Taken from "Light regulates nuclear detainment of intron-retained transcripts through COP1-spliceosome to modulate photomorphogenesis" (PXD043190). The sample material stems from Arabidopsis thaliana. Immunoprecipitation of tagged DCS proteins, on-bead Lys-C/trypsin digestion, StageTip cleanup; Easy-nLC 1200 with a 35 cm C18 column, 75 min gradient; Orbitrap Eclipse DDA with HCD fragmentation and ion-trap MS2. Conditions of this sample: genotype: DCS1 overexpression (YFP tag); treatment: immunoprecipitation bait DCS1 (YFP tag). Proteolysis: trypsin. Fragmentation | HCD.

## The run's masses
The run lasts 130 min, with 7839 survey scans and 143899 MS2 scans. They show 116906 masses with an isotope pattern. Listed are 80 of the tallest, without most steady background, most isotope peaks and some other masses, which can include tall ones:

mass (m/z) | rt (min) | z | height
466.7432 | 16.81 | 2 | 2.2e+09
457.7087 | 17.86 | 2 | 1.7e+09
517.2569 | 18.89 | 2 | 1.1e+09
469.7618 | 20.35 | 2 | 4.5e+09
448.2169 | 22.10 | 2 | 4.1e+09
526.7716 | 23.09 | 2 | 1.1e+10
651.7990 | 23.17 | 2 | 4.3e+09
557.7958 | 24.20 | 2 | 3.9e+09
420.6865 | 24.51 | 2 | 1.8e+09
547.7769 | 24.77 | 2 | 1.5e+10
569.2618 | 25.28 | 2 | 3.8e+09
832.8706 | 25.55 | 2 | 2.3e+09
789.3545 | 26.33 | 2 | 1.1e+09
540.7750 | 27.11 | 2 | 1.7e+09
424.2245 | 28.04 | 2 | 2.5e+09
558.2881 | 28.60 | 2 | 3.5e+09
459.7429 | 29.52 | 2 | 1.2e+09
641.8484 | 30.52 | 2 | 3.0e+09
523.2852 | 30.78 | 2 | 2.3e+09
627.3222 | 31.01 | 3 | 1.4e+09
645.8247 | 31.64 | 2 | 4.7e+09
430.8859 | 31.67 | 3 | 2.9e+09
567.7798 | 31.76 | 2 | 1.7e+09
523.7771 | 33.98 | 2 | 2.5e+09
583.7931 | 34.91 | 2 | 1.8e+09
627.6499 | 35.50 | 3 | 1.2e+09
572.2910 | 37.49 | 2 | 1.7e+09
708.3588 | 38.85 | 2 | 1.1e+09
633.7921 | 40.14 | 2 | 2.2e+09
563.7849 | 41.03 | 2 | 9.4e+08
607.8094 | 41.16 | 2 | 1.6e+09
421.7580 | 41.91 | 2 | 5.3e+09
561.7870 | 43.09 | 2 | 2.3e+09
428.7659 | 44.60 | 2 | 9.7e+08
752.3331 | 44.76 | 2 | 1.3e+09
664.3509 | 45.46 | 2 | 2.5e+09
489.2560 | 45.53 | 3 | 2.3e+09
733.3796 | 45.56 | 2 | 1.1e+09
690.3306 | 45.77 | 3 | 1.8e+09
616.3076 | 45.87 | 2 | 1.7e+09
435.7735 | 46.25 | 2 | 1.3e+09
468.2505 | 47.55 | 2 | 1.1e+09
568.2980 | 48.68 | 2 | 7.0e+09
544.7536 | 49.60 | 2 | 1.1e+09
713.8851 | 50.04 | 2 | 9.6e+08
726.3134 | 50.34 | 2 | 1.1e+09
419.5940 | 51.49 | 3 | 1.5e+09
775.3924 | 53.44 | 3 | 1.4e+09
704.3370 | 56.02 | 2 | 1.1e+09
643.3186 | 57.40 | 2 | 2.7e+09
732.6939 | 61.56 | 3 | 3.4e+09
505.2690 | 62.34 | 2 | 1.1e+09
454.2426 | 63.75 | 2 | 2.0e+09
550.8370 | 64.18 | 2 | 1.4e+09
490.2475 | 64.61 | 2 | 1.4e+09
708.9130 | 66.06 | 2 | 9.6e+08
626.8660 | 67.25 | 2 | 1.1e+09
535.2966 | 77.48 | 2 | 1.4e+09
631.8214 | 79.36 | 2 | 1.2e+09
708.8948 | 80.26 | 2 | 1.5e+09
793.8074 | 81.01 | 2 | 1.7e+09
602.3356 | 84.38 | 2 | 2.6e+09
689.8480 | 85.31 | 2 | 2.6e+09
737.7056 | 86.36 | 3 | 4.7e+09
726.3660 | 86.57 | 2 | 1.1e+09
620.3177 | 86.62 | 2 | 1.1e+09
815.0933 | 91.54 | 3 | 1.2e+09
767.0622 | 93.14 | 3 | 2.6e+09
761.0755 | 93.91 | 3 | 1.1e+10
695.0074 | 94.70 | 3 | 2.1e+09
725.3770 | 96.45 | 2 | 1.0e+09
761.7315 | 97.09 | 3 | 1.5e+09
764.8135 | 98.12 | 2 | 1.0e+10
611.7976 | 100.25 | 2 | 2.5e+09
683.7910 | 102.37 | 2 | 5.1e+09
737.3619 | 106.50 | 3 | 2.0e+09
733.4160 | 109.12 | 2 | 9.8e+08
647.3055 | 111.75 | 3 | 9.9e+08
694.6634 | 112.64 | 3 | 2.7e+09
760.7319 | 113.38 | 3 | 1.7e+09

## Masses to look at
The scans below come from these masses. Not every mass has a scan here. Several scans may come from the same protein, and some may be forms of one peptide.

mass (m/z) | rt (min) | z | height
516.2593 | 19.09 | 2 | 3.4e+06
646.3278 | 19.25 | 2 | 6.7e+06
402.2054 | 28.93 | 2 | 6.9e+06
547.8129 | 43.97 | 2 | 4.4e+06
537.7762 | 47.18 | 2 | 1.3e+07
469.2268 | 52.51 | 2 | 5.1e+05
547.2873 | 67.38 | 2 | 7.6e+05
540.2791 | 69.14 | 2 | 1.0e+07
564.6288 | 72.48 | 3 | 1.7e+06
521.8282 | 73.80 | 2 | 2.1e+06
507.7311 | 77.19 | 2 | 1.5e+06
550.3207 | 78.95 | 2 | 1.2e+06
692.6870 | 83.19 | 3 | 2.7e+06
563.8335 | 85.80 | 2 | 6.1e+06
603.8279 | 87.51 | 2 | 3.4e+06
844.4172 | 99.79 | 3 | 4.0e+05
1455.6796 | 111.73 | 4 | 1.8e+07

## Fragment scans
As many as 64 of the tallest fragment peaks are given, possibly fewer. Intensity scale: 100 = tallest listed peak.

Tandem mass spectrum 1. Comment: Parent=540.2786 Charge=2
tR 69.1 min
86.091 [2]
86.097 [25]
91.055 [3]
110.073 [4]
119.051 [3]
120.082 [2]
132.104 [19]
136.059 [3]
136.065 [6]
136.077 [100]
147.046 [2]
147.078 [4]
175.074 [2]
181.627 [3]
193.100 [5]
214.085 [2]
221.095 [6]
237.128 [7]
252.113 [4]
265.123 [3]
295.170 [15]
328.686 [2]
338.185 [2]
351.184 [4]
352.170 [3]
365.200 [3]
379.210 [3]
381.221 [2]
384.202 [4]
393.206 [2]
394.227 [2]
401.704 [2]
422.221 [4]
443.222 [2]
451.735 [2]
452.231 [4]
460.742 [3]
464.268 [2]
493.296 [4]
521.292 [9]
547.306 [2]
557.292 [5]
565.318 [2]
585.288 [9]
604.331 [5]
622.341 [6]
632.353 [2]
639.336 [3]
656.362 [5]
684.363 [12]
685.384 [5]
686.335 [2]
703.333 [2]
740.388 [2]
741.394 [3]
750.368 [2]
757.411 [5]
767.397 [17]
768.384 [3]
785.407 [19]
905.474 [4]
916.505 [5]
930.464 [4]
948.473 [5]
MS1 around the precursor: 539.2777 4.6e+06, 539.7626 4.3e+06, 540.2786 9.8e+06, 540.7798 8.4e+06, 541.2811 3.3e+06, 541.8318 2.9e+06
Fragment matches: y1 at 132.104; y2 at 295.170; y5 at 632.353; y8 at 916.505; b2 at 221.095; b5 at 585.288; b6 at 684.363; b7 at 785.407; b7^2+ at 393.206; b8 at 948.473; b7-18 at 767.397; b7-17 at 768.384; b7-18^2+ at 384.202; b8-18 at 930.464; a2 at 193.100; a5 at 557.292; a6 at 656.362; a7 at 757.411; int. TY-28 at 237.128; int. NH at 252.113; int. TY at 265.123; int. NHV at 351.184; int. LNH at 365.200; int. GLNH at 422.221; int. NHVT at 452.231; int. LNHV at 464.268; imm(L/I) at 86.097; imm(H) at 110.073; imm(Y) at 136.077
Ranked matches:
#1 YGLNHVTYL (near certain, 99%)
From: Large ribosomal subunit protein eL8y (RPL7AB, Q9LZH9) (or a close relative)

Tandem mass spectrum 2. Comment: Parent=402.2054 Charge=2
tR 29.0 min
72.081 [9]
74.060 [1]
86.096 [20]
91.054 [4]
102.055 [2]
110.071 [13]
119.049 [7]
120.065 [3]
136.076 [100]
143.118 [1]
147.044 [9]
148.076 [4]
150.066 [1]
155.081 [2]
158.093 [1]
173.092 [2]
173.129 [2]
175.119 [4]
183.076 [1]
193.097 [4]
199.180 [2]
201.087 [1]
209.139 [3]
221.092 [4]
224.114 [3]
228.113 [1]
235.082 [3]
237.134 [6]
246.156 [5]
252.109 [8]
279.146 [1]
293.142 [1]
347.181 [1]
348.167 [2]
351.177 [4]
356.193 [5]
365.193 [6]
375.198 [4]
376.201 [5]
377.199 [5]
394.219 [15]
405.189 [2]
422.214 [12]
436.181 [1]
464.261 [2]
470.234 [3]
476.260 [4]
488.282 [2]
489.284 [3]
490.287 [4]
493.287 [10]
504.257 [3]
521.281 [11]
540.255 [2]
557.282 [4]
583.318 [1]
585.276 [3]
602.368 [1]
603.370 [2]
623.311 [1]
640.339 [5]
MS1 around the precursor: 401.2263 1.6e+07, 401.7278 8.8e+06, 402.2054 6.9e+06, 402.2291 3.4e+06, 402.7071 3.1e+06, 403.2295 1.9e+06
Fragment matches: y1 at 120.065; y3 at 356.193; y4 at 470.234; y5 at 583.318; y6 at 640.339; b2 at 221.092; b5 at 585.276; b5^2+ at 293.142; y1-18 at 102.055; y6-17 at 623.311; a2 at 193.097; a5 at 557.282; int. HV-28 at 209.139; int. NH-28 at 224.114; int. HV at 237.134; int. NH at 252.109; int. NHV at 351.177; int. LNH at 365.193; int. GLNH at 422.214; int. LNHV at 464.261; imm(V) at 72.081; imm(T) at 74.060; imm(L/I) at 86.096; imm(H) at 110.071; imm(Y) at 136.076
Ranked matches:
#1 YGLNHVT (very likely, 90%)
From: Large ribosomal subunit protein eL8y (RPL7AB, Q9LZH9) (or a close relative)

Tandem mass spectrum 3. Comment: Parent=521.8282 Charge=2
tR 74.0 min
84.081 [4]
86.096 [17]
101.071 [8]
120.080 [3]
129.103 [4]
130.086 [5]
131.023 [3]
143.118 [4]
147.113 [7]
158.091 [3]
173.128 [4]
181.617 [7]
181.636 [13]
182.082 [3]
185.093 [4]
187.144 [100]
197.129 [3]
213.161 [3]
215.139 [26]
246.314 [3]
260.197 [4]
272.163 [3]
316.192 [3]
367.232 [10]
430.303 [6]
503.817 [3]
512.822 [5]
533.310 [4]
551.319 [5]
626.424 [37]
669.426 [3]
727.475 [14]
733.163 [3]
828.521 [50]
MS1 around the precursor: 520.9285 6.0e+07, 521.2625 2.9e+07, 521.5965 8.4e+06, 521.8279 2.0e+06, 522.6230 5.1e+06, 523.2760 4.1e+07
Fragment matches: y1 at 147.113; y2 at 260.197; y4 at 430.303; y6 at 626.424; y7 at 727.475; y8 at 828.521; b2 at 215.139; b3 at 316.192; y1-18 at 129.103; y1-17 at 130.086; b2-18 at 197.129; a2 at 187.144; precursor-18^2+ at 512.822; imm(K-17) at 84.081; imm(L/I) at 86.096
Ranked matches:
#1 TLTTPVGLIK (near certain, 99%)
From: Phosphoinositide phospholipase C 2 (PLC2, Q39033)

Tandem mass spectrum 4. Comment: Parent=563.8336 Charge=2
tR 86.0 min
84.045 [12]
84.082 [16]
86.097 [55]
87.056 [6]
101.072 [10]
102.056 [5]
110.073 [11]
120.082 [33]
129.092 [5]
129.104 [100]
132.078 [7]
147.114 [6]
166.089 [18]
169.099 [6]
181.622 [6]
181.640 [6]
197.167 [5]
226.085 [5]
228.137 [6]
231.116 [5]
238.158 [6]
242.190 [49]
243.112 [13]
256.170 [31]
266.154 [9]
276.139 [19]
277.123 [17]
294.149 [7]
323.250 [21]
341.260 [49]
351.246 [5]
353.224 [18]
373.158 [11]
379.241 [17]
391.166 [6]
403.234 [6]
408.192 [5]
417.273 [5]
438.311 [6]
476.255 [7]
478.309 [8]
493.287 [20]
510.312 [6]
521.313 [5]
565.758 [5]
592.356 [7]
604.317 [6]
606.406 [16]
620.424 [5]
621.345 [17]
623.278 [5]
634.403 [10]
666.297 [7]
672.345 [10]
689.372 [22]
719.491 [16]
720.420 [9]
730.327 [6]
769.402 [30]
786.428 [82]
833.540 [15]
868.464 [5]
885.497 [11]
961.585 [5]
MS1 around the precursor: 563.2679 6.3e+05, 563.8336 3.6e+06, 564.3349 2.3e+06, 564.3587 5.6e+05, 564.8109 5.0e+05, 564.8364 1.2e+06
Fragment matches: y1 at 166.089; y2 at 294.149; y3 at 408.192; y6 at 689.372; y7 at 786.428; y8 at 885.497; b2 at 242.190; b3 at 341.260; b4 at 438.311; b6 at 606.406; b7 at 719.491; b8 at 833.540; b8^2+ at 417.273; y2-18 at 276.139; y2-17 at 277.123; y3-17 at 391.166; y6-17 at 672.345; y7-17 at 769.402; y8-17 at 868.464; b3-18 at 323.250; b7-18^2+ at 351.246; int. PA at 169.099; int. LN at 228.137; int. NQ at 243.112; int. PPA at 266.154; int. PPAL at 379.241; int. PPALN at 493.287; int. PPALNQ at 621.345; imm(Q-17) at 84.045; imm(K-17) at 84.082; imm(L/I) at 86.097; imm(N) at 87.056; imm(Q) at 101.072; imm(F) at 120.082
Ranked matches:
#1 LKVPPALNQF (near certain, 99%)
From: Large ribosomal subunit protein eL8y (RPL7AB, Q9LZH9) (or a close relative)

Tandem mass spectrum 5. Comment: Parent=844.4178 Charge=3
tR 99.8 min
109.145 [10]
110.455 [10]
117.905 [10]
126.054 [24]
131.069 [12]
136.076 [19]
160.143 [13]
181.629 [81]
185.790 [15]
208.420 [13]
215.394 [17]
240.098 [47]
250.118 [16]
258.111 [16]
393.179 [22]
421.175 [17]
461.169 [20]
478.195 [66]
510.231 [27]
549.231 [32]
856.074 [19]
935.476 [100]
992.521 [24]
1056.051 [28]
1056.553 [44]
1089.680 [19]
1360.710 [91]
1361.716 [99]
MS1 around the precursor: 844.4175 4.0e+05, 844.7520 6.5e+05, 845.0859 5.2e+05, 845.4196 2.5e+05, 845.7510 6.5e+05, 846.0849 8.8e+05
Fragment matches: y12 at 1360.710; y17^2+ at 935.476; y20^2+ at 1056.051; b2 at 258.111; b3 at 421.175; b4 at 478.195; b5 at 549.231; b2-18 at 240.098; b4-17 at 461.169; a3 at 393.179; int. PTSSH at 510.231; imm(Y) at 136.076; y20^2+ 13C at 1056.553; y12 13C at 1361.716
Ranked matches:
#1 (ac)-TNYGAIPTSSHPSPAIDLEYISR (very likely, 90%)
From: PRA1 family protein F2 (PRA1F2, Q9C889)

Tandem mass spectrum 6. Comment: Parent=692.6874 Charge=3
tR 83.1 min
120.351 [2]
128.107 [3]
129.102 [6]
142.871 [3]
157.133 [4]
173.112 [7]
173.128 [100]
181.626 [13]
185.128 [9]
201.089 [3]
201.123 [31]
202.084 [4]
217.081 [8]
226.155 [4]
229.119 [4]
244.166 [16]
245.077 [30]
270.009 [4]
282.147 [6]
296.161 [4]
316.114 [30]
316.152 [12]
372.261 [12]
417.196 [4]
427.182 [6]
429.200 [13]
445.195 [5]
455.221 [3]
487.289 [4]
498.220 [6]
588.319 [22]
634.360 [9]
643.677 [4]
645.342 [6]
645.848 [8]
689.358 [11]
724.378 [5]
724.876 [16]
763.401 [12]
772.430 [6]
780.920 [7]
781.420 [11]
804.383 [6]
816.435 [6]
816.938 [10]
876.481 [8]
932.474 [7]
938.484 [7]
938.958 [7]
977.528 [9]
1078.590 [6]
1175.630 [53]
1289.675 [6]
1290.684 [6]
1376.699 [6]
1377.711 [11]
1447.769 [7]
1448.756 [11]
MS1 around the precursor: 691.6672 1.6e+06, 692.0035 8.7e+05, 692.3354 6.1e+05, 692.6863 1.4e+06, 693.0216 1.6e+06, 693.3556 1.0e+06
Fragment matches: y2 at 244.166; y3 at 372.261; y4 at 487.289; y5 at 634.360; y6 at 763.401; y7 at 876.481; y8 at 977.528; y9 at 1078.590; y10 at 1175.630; y10^2+ at 588.319; y11 at 1289.675; y11^2+ at 645.342; y12 at 1376.699; y13 at 1447.769; y13^2+ at 724.378; y14^2+ at 780.920; y15^2+ at 816.435; y17^2+ at 938.484; b2 at 201.123; b3 at 316.152; b4 at 445.195; y1-18 at 129.102; y2-18 at 226.155; b4-18 at 427.182; b5-18 at 498.220; a2 at 173.128; int. AL-28 at 157.133; int. AL at 185.128; int. EA at 201.089; int. SN at 202.084; int. DE-28 at 217.081; int. LD at 229.119; int. DE at 245.077; int. DEA at 316.114; int. LDEA at 429.200; y11^2+ 13C at 645.848; y14^2+ 13C at 781.420; y15^2+ 13C at 816.938; y11 13C at 1290.684
Ranked matches:
#1 SLDEALASNPTTLEFDKPK (near certain, 99%)
From: Protein YCF54, chloroplastic (YCF54, Q9LVM3)

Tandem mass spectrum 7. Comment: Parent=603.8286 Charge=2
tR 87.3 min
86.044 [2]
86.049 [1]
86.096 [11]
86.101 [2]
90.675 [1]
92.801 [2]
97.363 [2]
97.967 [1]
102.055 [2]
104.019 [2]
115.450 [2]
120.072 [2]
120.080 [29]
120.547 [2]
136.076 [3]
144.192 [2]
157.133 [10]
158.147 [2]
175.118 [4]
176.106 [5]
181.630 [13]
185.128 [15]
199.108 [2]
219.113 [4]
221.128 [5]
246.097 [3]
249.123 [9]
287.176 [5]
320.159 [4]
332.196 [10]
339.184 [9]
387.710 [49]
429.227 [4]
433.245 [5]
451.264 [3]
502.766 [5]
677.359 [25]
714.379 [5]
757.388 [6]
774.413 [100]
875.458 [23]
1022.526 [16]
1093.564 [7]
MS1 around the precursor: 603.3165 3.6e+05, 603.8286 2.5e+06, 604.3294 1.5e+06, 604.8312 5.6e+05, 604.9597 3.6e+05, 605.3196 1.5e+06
Fragment matches: y1 at 175.118; y3 at 451.264; y5 at 677.359; y5^2+ at 339.184; y6 at 774.413; y6^2+ at 387.710; y7 at 875.458; y8 at 1022.526; y9 at 1093.564; b2 at 185.128; b3 at 332.196; b4 at 433.245; y6-17 at 757.388; y7-18^2+ at 429.227; y8-18^2+ at 502.766; a2 at 157.133; int. TP at 199.108; int. AF at 219.113; int. FT-28 at 221.128; int. FT at 249.123; int. AFT at 320.159; imm(L/I) at 86.096; imm(E) at 102.055; imm(F) at 120.080; imm(Y) at 136.076
Ranked matches:
#1 LAFTPPEYLR (near certain, 99%)
From: Serine/threonine-protein kinase BSK7 (BSK7, F4I3M3) (or a close relative)

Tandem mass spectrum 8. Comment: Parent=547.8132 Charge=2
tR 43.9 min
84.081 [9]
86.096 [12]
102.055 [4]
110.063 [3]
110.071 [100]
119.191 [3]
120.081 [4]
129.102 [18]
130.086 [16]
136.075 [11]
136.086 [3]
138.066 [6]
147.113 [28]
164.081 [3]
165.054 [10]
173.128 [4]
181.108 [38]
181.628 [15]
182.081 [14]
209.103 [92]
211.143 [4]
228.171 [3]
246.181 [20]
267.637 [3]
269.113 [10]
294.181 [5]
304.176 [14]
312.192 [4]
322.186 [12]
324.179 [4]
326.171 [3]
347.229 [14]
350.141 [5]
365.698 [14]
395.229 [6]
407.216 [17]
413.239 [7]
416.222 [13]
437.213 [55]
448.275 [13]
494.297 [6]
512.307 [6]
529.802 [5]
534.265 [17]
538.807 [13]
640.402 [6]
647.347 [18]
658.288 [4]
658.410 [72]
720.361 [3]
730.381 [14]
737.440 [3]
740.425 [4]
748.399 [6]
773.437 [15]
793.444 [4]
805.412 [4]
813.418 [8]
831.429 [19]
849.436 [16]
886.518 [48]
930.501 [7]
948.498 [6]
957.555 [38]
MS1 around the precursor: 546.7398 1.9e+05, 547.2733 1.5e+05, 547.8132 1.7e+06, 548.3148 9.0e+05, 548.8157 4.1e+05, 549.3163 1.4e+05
Fragment matches: y1 at 147.113; y2 at 246.181; y3 at 347.229; y4 at 448.275; y6 at 658.410; y7 at 773.437; y8 at 886.518; y9 at 957.555; b2 at 209.103; b3 at 322.186; b4 at 437.213; b5 at 534.265; b5^2+ at 267.637; b6 at 647.347; b6^2+ at 324.179; b7 at 748.399; b8 at 849.436; b9 at 948.498; y1-18 at 129.102; y1-17 at 130.086; y2-18 at 228.171; y6-18 at 640.402; b3-18 at 304.176; b7-18 at 730.381; b7-18^2+ at 365.698; b8-18 at 831.429; b8-18^2+ at 416.222; b9-18 at 930.501; a2 at 181.108; precursor-18^2+ at 538.807; int. PL at 211.143; int. PLT-18 at 294.181; int. PLT at 312.192; int. LDP at 326.171; int. PLTT at 413.239; int. PLTTV at 512.307; imm(K-17) at 84.081; imm(L/I) at 86.096; imm(H) at 110.071
Ranked matches:
#1 HALDPLTTVK (near certain, 99%)
From: Mitochondrial outer membrane protein porin 3 (VDAC3, Q9SMX3)

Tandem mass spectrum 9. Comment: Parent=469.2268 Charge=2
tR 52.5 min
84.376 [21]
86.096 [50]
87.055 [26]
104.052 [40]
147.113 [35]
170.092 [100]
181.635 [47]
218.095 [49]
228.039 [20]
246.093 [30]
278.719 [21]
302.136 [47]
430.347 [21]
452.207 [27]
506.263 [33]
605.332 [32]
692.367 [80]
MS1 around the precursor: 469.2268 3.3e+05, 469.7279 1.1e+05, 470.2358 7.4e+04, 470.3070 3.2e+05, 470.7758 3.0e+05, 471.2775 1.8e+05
Fragment matches: y1 at 147.113; y4 at 506.263; y5 at 605.332; y6 at 692.367; b2 at 246.093; a1 at 87.055; a2 at 218.095; int. SVD at 302.136; imm(L/I) at 86.096; imm(M) at 104.052
Ranked matches:
#1 NMSVDLMK (near certain, 99%)
From: RGS1-HXK1-interacting protein 1 (RHIP1, Q84K90)

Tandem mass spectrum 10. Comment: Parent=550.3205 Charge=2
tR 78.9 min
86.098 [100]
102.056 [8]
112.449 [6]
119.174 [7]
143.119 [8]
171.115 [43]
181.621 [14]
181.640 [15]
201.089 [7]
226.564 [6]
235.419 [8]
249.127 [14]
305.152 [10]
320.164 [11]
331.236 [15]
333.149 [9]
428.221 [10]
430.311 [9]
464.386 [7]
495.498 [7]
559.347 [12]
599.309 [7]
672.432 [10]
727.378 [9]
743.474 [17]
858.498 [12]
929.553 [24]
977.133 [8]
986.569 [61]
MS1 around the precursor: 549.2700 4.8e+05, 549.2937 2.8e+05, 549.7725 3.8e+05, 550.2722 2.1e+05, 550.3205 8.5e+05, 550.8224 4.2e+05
Fragment matches: y3 at 331.236; y4 at 430.311; y5 at 559.347; y6 at 672.432; y7 at 743.474; y8 at 858.498; y9 at 929.553; y10 at 986.569; b2 at 171.115; b5 at 428.221; a2 at 143.119; imm(L/I) at 86.098; imm(E) at 102.056
Ranked matches:
#1 IGADAIEVALK (near certain, 99%)
From: a variant or close relative of non-specific serine/threonine protein kinase (AT9943_LOCUS10940, A0A7G2EPX0)

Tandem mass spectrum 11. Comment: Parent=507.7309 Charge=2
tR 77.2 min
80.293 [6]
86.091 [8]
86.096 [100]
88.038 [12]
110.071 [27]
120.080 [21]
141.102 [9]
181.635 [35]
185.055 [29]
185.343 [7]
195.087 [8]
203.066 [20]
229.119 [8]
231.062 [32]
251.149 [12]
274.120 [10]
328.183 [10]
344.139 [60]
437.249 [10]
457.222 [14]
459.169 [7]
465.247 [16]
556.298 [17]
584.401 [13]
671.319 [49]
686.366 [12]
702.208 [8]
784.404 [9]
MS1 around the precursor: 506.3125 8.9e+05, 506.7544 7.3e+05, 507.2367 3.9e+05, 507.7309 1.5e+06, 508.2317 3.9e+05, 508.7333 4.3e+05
Fragment matches: y4 at 457.222; y4^2+ at 229.119; y5 at 556.298; y7 at 784.404; b2 at 231.062; b3 at 344.139; b4 at 459.169; b6 at 671.319; a1 at 88.038; a2 at 203.066; int. HG at 195.087; int. LH at 251.149; int. DVLH at 465.247; imm(L/I) at 86.096; imm(H) at 110.071
Ranked matches:
#1 DDIDVLHGM (near certain, 98%)
From: Phosphoinositide phospholipase C 2 (PLC2, Q39033)

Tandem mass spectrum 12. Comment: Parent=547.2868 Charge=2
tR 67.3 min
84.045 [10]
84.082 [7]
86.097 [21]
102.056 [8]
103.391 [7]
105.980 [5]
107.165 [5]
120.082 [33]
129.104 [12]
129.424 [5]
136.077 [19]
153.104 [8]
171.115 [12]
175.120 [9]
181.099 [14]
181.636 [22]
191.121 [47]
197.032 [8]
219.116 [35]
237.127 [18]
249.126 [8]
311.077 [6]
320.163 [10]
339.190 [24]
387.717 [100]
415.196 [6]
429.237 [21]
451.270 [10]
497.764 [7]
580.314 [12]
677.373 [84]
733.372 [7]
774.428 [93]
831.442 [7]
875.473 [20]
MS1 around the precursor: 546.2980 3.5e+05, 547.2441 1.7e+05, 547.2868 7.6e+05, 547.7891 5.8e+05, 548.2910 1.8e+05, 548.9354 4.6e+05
Against scan 7, this peptide measures about 113.08 Da lighter. The peaks in common include scan 7's y1, y3, y5, y5^2+, y6, y6^2+ and y7. Moved by the same mass: scan 7's b3 to 219.116 (b2 here), b4 to 320.163 (b3 here).
Fragment matches: y1 at 175.120; y3 at 451.270; y4 at 580.314; y5 at 677.373; y5^2+ at 339.190; y6 at 774.428; y6^2+ at 387.717; y7 at 875.473; b2 at 219.116; b3 at 320.163; y7-18^2+ at 429.237; a2 at 191.121; int. FT at 249.126; imm(E-18) at 84.045; imm(L/I) at 86.097; imm(E) at 102.056; imm(F) at 120.082; imm(Y) at 136.077
Ranked matches:
#1 AFTPPEYLR (near certain, 99%)
From: Serine/threonine-protein kinase BSK7 (BSK7, F4I3M3) (or a close relative)

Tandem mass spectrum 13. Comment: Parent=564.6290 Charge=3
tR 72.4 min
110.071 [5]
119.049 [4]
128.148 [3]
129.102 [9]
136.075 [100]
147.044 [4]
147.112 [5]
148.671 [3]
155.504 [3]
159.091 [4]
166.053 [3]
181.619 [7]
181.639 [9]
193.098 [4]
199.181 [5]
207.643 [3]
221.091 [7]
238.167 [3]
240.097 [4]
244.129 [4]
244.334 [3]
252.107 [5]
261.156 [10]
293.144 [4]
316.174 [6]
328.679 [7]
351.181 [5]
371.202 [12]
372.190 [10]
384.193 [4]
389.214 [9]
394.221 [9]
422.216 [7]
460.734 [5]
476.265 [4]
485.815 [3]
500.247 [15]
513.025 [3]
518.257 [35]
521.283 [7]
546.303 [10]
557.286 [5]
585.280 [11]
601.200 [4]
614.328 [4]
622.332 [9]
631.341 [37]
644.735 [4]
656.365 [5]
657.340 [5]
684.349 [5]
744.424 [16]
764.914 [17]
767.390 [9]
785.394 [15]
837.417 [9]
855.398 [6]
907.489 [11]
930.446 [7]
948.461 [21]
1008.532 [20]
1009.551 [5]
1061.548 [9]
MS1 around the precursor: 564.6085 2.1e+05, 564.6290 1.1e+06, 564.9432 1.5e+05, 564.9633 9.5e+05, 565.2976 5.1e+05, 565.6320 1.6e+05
Against scan 1, the neutral mass is about 612.32 Da heavier. Recurring here: scan 1's b2, b5, b6, b7 and b8. Shifted by that mass: scan 1's y1 to 744.424 (y6 here), y2 to 907.489 (y7 here).
Fragment matches: y1 at 147.112; y2 at 261.156; y3 at 389.214; y4 at 518.257; y5 at 631.341; y5^2+ at 316.174; y6 at 744.424; y7 at 907.489; y8 at 1008.532; y13^2+ at 764.914; b2 at 221.091; b5 at 585.280; b5^2+ at 293.144; b6 at 684.349; b7 at 785.394; b8 at 948.461; b9 at 1061.548; y1-18 at 129.102; y2-17 at 244.129; y3-18 at 371.202; y3-17 at 372.190; y4-18 at 500.247; y10-17^2+ at 614.328; b7-18 at 767.390; b7-18^2+ at 384.193; b8-18 at 930.446; a2 at 193.098; a5 at 557.286; int. NH at 252.107; int. GLNH at 422.216; imm(H) at 110.071; imm(Y) at 136.075
Ranked matches:
#1 YGLNHVTYLIEQNK (near certain, 99%)
From: Large ribosomal subunit protein eL8y (RPL7AB, Q9LZH9) (or a close relative)

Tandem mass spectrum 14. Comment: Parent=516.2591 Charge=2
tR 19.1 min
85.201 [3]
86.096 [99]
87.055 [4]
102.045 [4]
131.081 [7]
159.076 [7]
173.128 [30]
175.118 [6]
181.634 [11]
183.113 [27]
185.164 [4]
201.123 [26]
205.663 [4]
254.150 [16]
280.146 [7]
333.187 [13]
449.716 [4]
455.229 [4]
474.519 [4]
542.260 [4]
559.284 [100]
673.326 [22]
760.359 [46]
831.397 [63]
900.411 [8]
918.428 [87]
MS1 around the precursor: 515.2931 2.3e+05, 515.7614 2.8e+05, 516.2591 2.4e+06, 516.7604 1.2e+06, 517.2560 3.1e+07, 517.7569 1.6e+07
Fragment matches: y1 at 175.118; y3 at 333.187; y5 at 559.284; y5^2+ at 280.146; y6 at 673.326; y7 at 760.359; y8 at 831.397; y9 at 918.428; b2 at 201.123; y5-17 at 542.260; y9-18 at 900.411; b2-18 at 183.113; b3-18 at 254.150; b5-18 at 455.229; a2 at 173.128; int. SA-28 at 131.081; int. SA at 159.076; imm(L/I) at 86.096; imm(N) at 87.055
Ranked matches:
#1 ISASNPEGTR (near certain, 99%)
From: Ubiquitin-fold modifier-conjugating enzyme 1 (At1g27530, Q9SXC8)

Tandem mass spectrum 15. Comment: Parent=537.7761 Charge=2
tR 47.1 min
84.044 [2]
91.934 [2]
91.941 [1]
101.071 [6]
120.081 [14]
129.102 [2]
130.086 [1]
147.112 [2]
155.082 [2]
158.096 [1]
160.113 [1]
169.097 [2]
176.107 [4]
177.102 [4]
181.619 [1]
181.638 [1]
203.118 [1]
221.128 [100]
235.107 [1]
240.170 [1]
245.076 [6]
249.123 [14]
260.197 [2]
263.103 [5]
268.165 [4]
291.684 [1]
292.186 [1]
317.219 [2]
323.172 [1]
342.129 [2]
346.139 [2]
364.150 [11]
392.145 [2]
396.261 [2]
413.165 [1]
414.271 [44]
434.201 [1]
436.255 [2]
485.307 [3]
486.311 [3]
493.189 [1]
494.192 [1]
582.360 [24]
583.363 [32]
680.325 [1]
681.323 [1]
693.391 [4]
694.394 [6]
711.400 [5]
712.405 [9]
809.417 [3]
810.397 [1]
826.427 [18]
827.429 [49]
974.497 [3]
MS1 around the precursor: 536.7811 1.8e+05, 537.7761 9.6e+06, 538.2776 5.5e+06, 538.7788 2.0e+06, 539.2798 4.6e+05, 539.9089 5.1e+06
Fragment matches: y1 at 147.112; y2 at 260.197; y3 at 317.219; y4 at 414.271; y5 at 485.307; y6 at 582.360; y6^2+ at 291.684; y7 at 711.400; y8 at 826.427; b2 at 249.123; b3 at 364.150; b4 at 493.189; y1-18 at 129.102; y1-17 at 130.086; y4-18 at 396.261; y7-18 at 693.391; b3-18 at 346.139; a2 at 221.128; int. PG at 155.082; int. PA at 169.097; int. FD-28 at 235.107; int. DE at 245.076; int. FD at 263.103; int. PGL at 268.165; int. PAPG at 323.172; int. DEP at 342.129; int. FDE at 392.145; int. DEPA at 413.165; int. PAPGL at 436.255; imm(E-18) at 84.044; imm(F) at 120.081
Ranked matches:
#1 TFDEPAPGLK (near certain, 99%)
From: Mitochondrial outer membrane protein porin 3 (VDAC3, Q9SMX3)

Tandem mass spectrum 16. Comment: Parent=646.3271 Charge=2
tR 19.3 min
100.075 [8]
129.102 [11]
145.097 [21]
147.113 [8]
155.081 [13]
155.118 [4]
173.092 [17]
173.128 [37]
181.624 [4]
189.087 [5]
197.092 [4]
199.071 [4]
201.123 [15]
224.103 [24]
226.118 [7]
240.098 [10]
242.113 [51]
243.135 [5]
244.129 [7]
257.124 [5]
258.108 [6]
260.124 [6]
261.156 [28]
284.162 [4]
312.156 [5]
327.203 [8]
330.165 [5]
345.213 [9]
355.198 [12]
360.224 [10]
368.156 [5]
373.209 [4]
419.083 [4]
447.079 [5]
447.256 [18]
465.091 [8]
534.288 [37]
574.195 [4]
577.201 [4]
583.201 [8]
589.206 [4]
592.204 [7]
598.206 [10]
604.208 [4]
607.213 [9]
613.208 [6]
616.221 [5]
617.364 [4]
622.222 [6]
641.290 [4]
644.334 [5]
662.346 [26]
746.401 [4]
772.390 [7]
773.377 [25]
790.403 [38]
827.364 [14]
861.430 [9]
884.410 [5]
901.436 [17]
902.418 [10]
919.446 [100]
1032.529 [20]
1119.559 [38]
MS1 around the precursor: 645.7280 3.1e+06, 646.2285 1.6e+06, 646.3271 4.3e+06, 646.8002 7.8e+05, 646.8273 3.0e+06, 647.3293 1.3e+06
Fragment matches: y1 at 147.113; y2 at 261.156; y3 at 360.224; y4 at 447.256; y5 at 534.288; y6 at 662.346; y7 at 790.403; y8 at 919.446; y9 at 1032.529; y10 at 1119.559; b2 at 173.092; b3 at 260.124; b4 at 373.209; y1-18 at 129.102; y2-17 at 244.129; y6-18 at 644.334; y7-18 at 772.390; y7-17 at 773.377; y8-18 at 901.436; y8-17 at 902.418; b2-18 at 155.081; b3-18 at 242.113; b4-18 at 355.198; a2 at 145.097; a4 at 345.213; int. SI-28 at 173.128; int. TS at 189.087; int. SI at 201.123; int. EQ-18 at 240.098; int. IE at 243.135; int. QQ at 257.124; int. EQ at 258.108; int. SIE-18 at 312.156; int. SIE at 330.165
Ranked matches:
#1 ATSIEQQSSVNK (near certain, 99%)
From: Protein YCF54, chloroplastic (YCF54, Q9LVM3)

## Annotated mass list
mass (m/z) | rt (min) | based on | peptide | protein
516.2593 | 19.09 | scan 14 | ISASNPEGTR | At1g27530
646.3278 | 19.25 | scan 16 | ATSIEQQSSVNK | YCF54
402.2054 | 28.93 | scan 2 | YGLNHVT | RPL7AB (or a close relative)
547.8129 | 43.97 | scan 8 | HALDPLTTVK | VDAC3
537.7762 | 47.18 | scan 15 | TFDEPAPGLK | VDAC3
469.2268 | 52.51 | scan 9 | NMSVDLMK | RHIP1
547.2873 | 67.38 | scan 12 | AFTPPEYLR | BSK7 (or a close relative)
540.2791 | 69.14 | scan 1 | YGLNHVTYL | RPL7AB (or a close relative)
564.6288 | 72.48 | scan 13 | YGLNHVTYLIEQNK | RPL7AB (or a close relative)
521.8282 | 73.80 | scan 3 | TLTTPVGLIK | PLC2
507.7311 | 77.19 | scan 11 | DDIDVLHGM | PLC2
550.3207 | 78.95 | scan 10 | IGADAIEVALK | a variant or close relative of non-specific serine/threonine protein kinase (A0A7G2EPX0)
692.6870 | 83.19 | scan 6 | SLDEALASNPTTLEFDKPK | YCF54
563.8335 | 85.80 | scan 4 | LKVPPALNQF | RPL7AB (or a close relative)
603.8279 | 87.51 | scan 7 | LAFTPPEYLR | BSK7 (or a close relative)
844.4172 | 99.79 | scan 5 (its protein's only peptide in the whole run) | (ac)-TNYGAIPTSSHPSPAIDLEYISR | PRA1F2 (rests on one peptide)
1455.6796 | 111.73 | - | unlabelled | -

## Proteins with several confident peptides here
- Scans 1, 2, 4 and 13: 4 peptides of Large ribosomal subunit protein eL8y (RPL7AB, Q9LZH9). These scans cover residues 65-74 and 128-141 of its 256 residues. Each could also come from a close relative.
- Scans 3 and 11: 2 peptides of Phosphoinositide phospholipase C 2 (PLC2, Q39033). These scans cover residues 158-176 of its 581 residues.
- Scans 6 and 16: 2 peptides of Protein YCF54, chloroplastic (YCF54, Q9LVM3). These scans cover residues 59-70 and 166-184 of its 211 residues.
- Scans 7 and 12: 2 peptides of Serine/threonine-protein kinase BSK7 (BSK7, F4I3M3). These scans cover residues 216-225 of its 487 residues. Each could also come from a close relative.
- Scans 8 and 15: 2 peptides of Mitochondrial outer membrane protein porin 3 (VDAC3, Q9SMX3). These scans cover residues 82-91 and 217-226 of its 274 residues.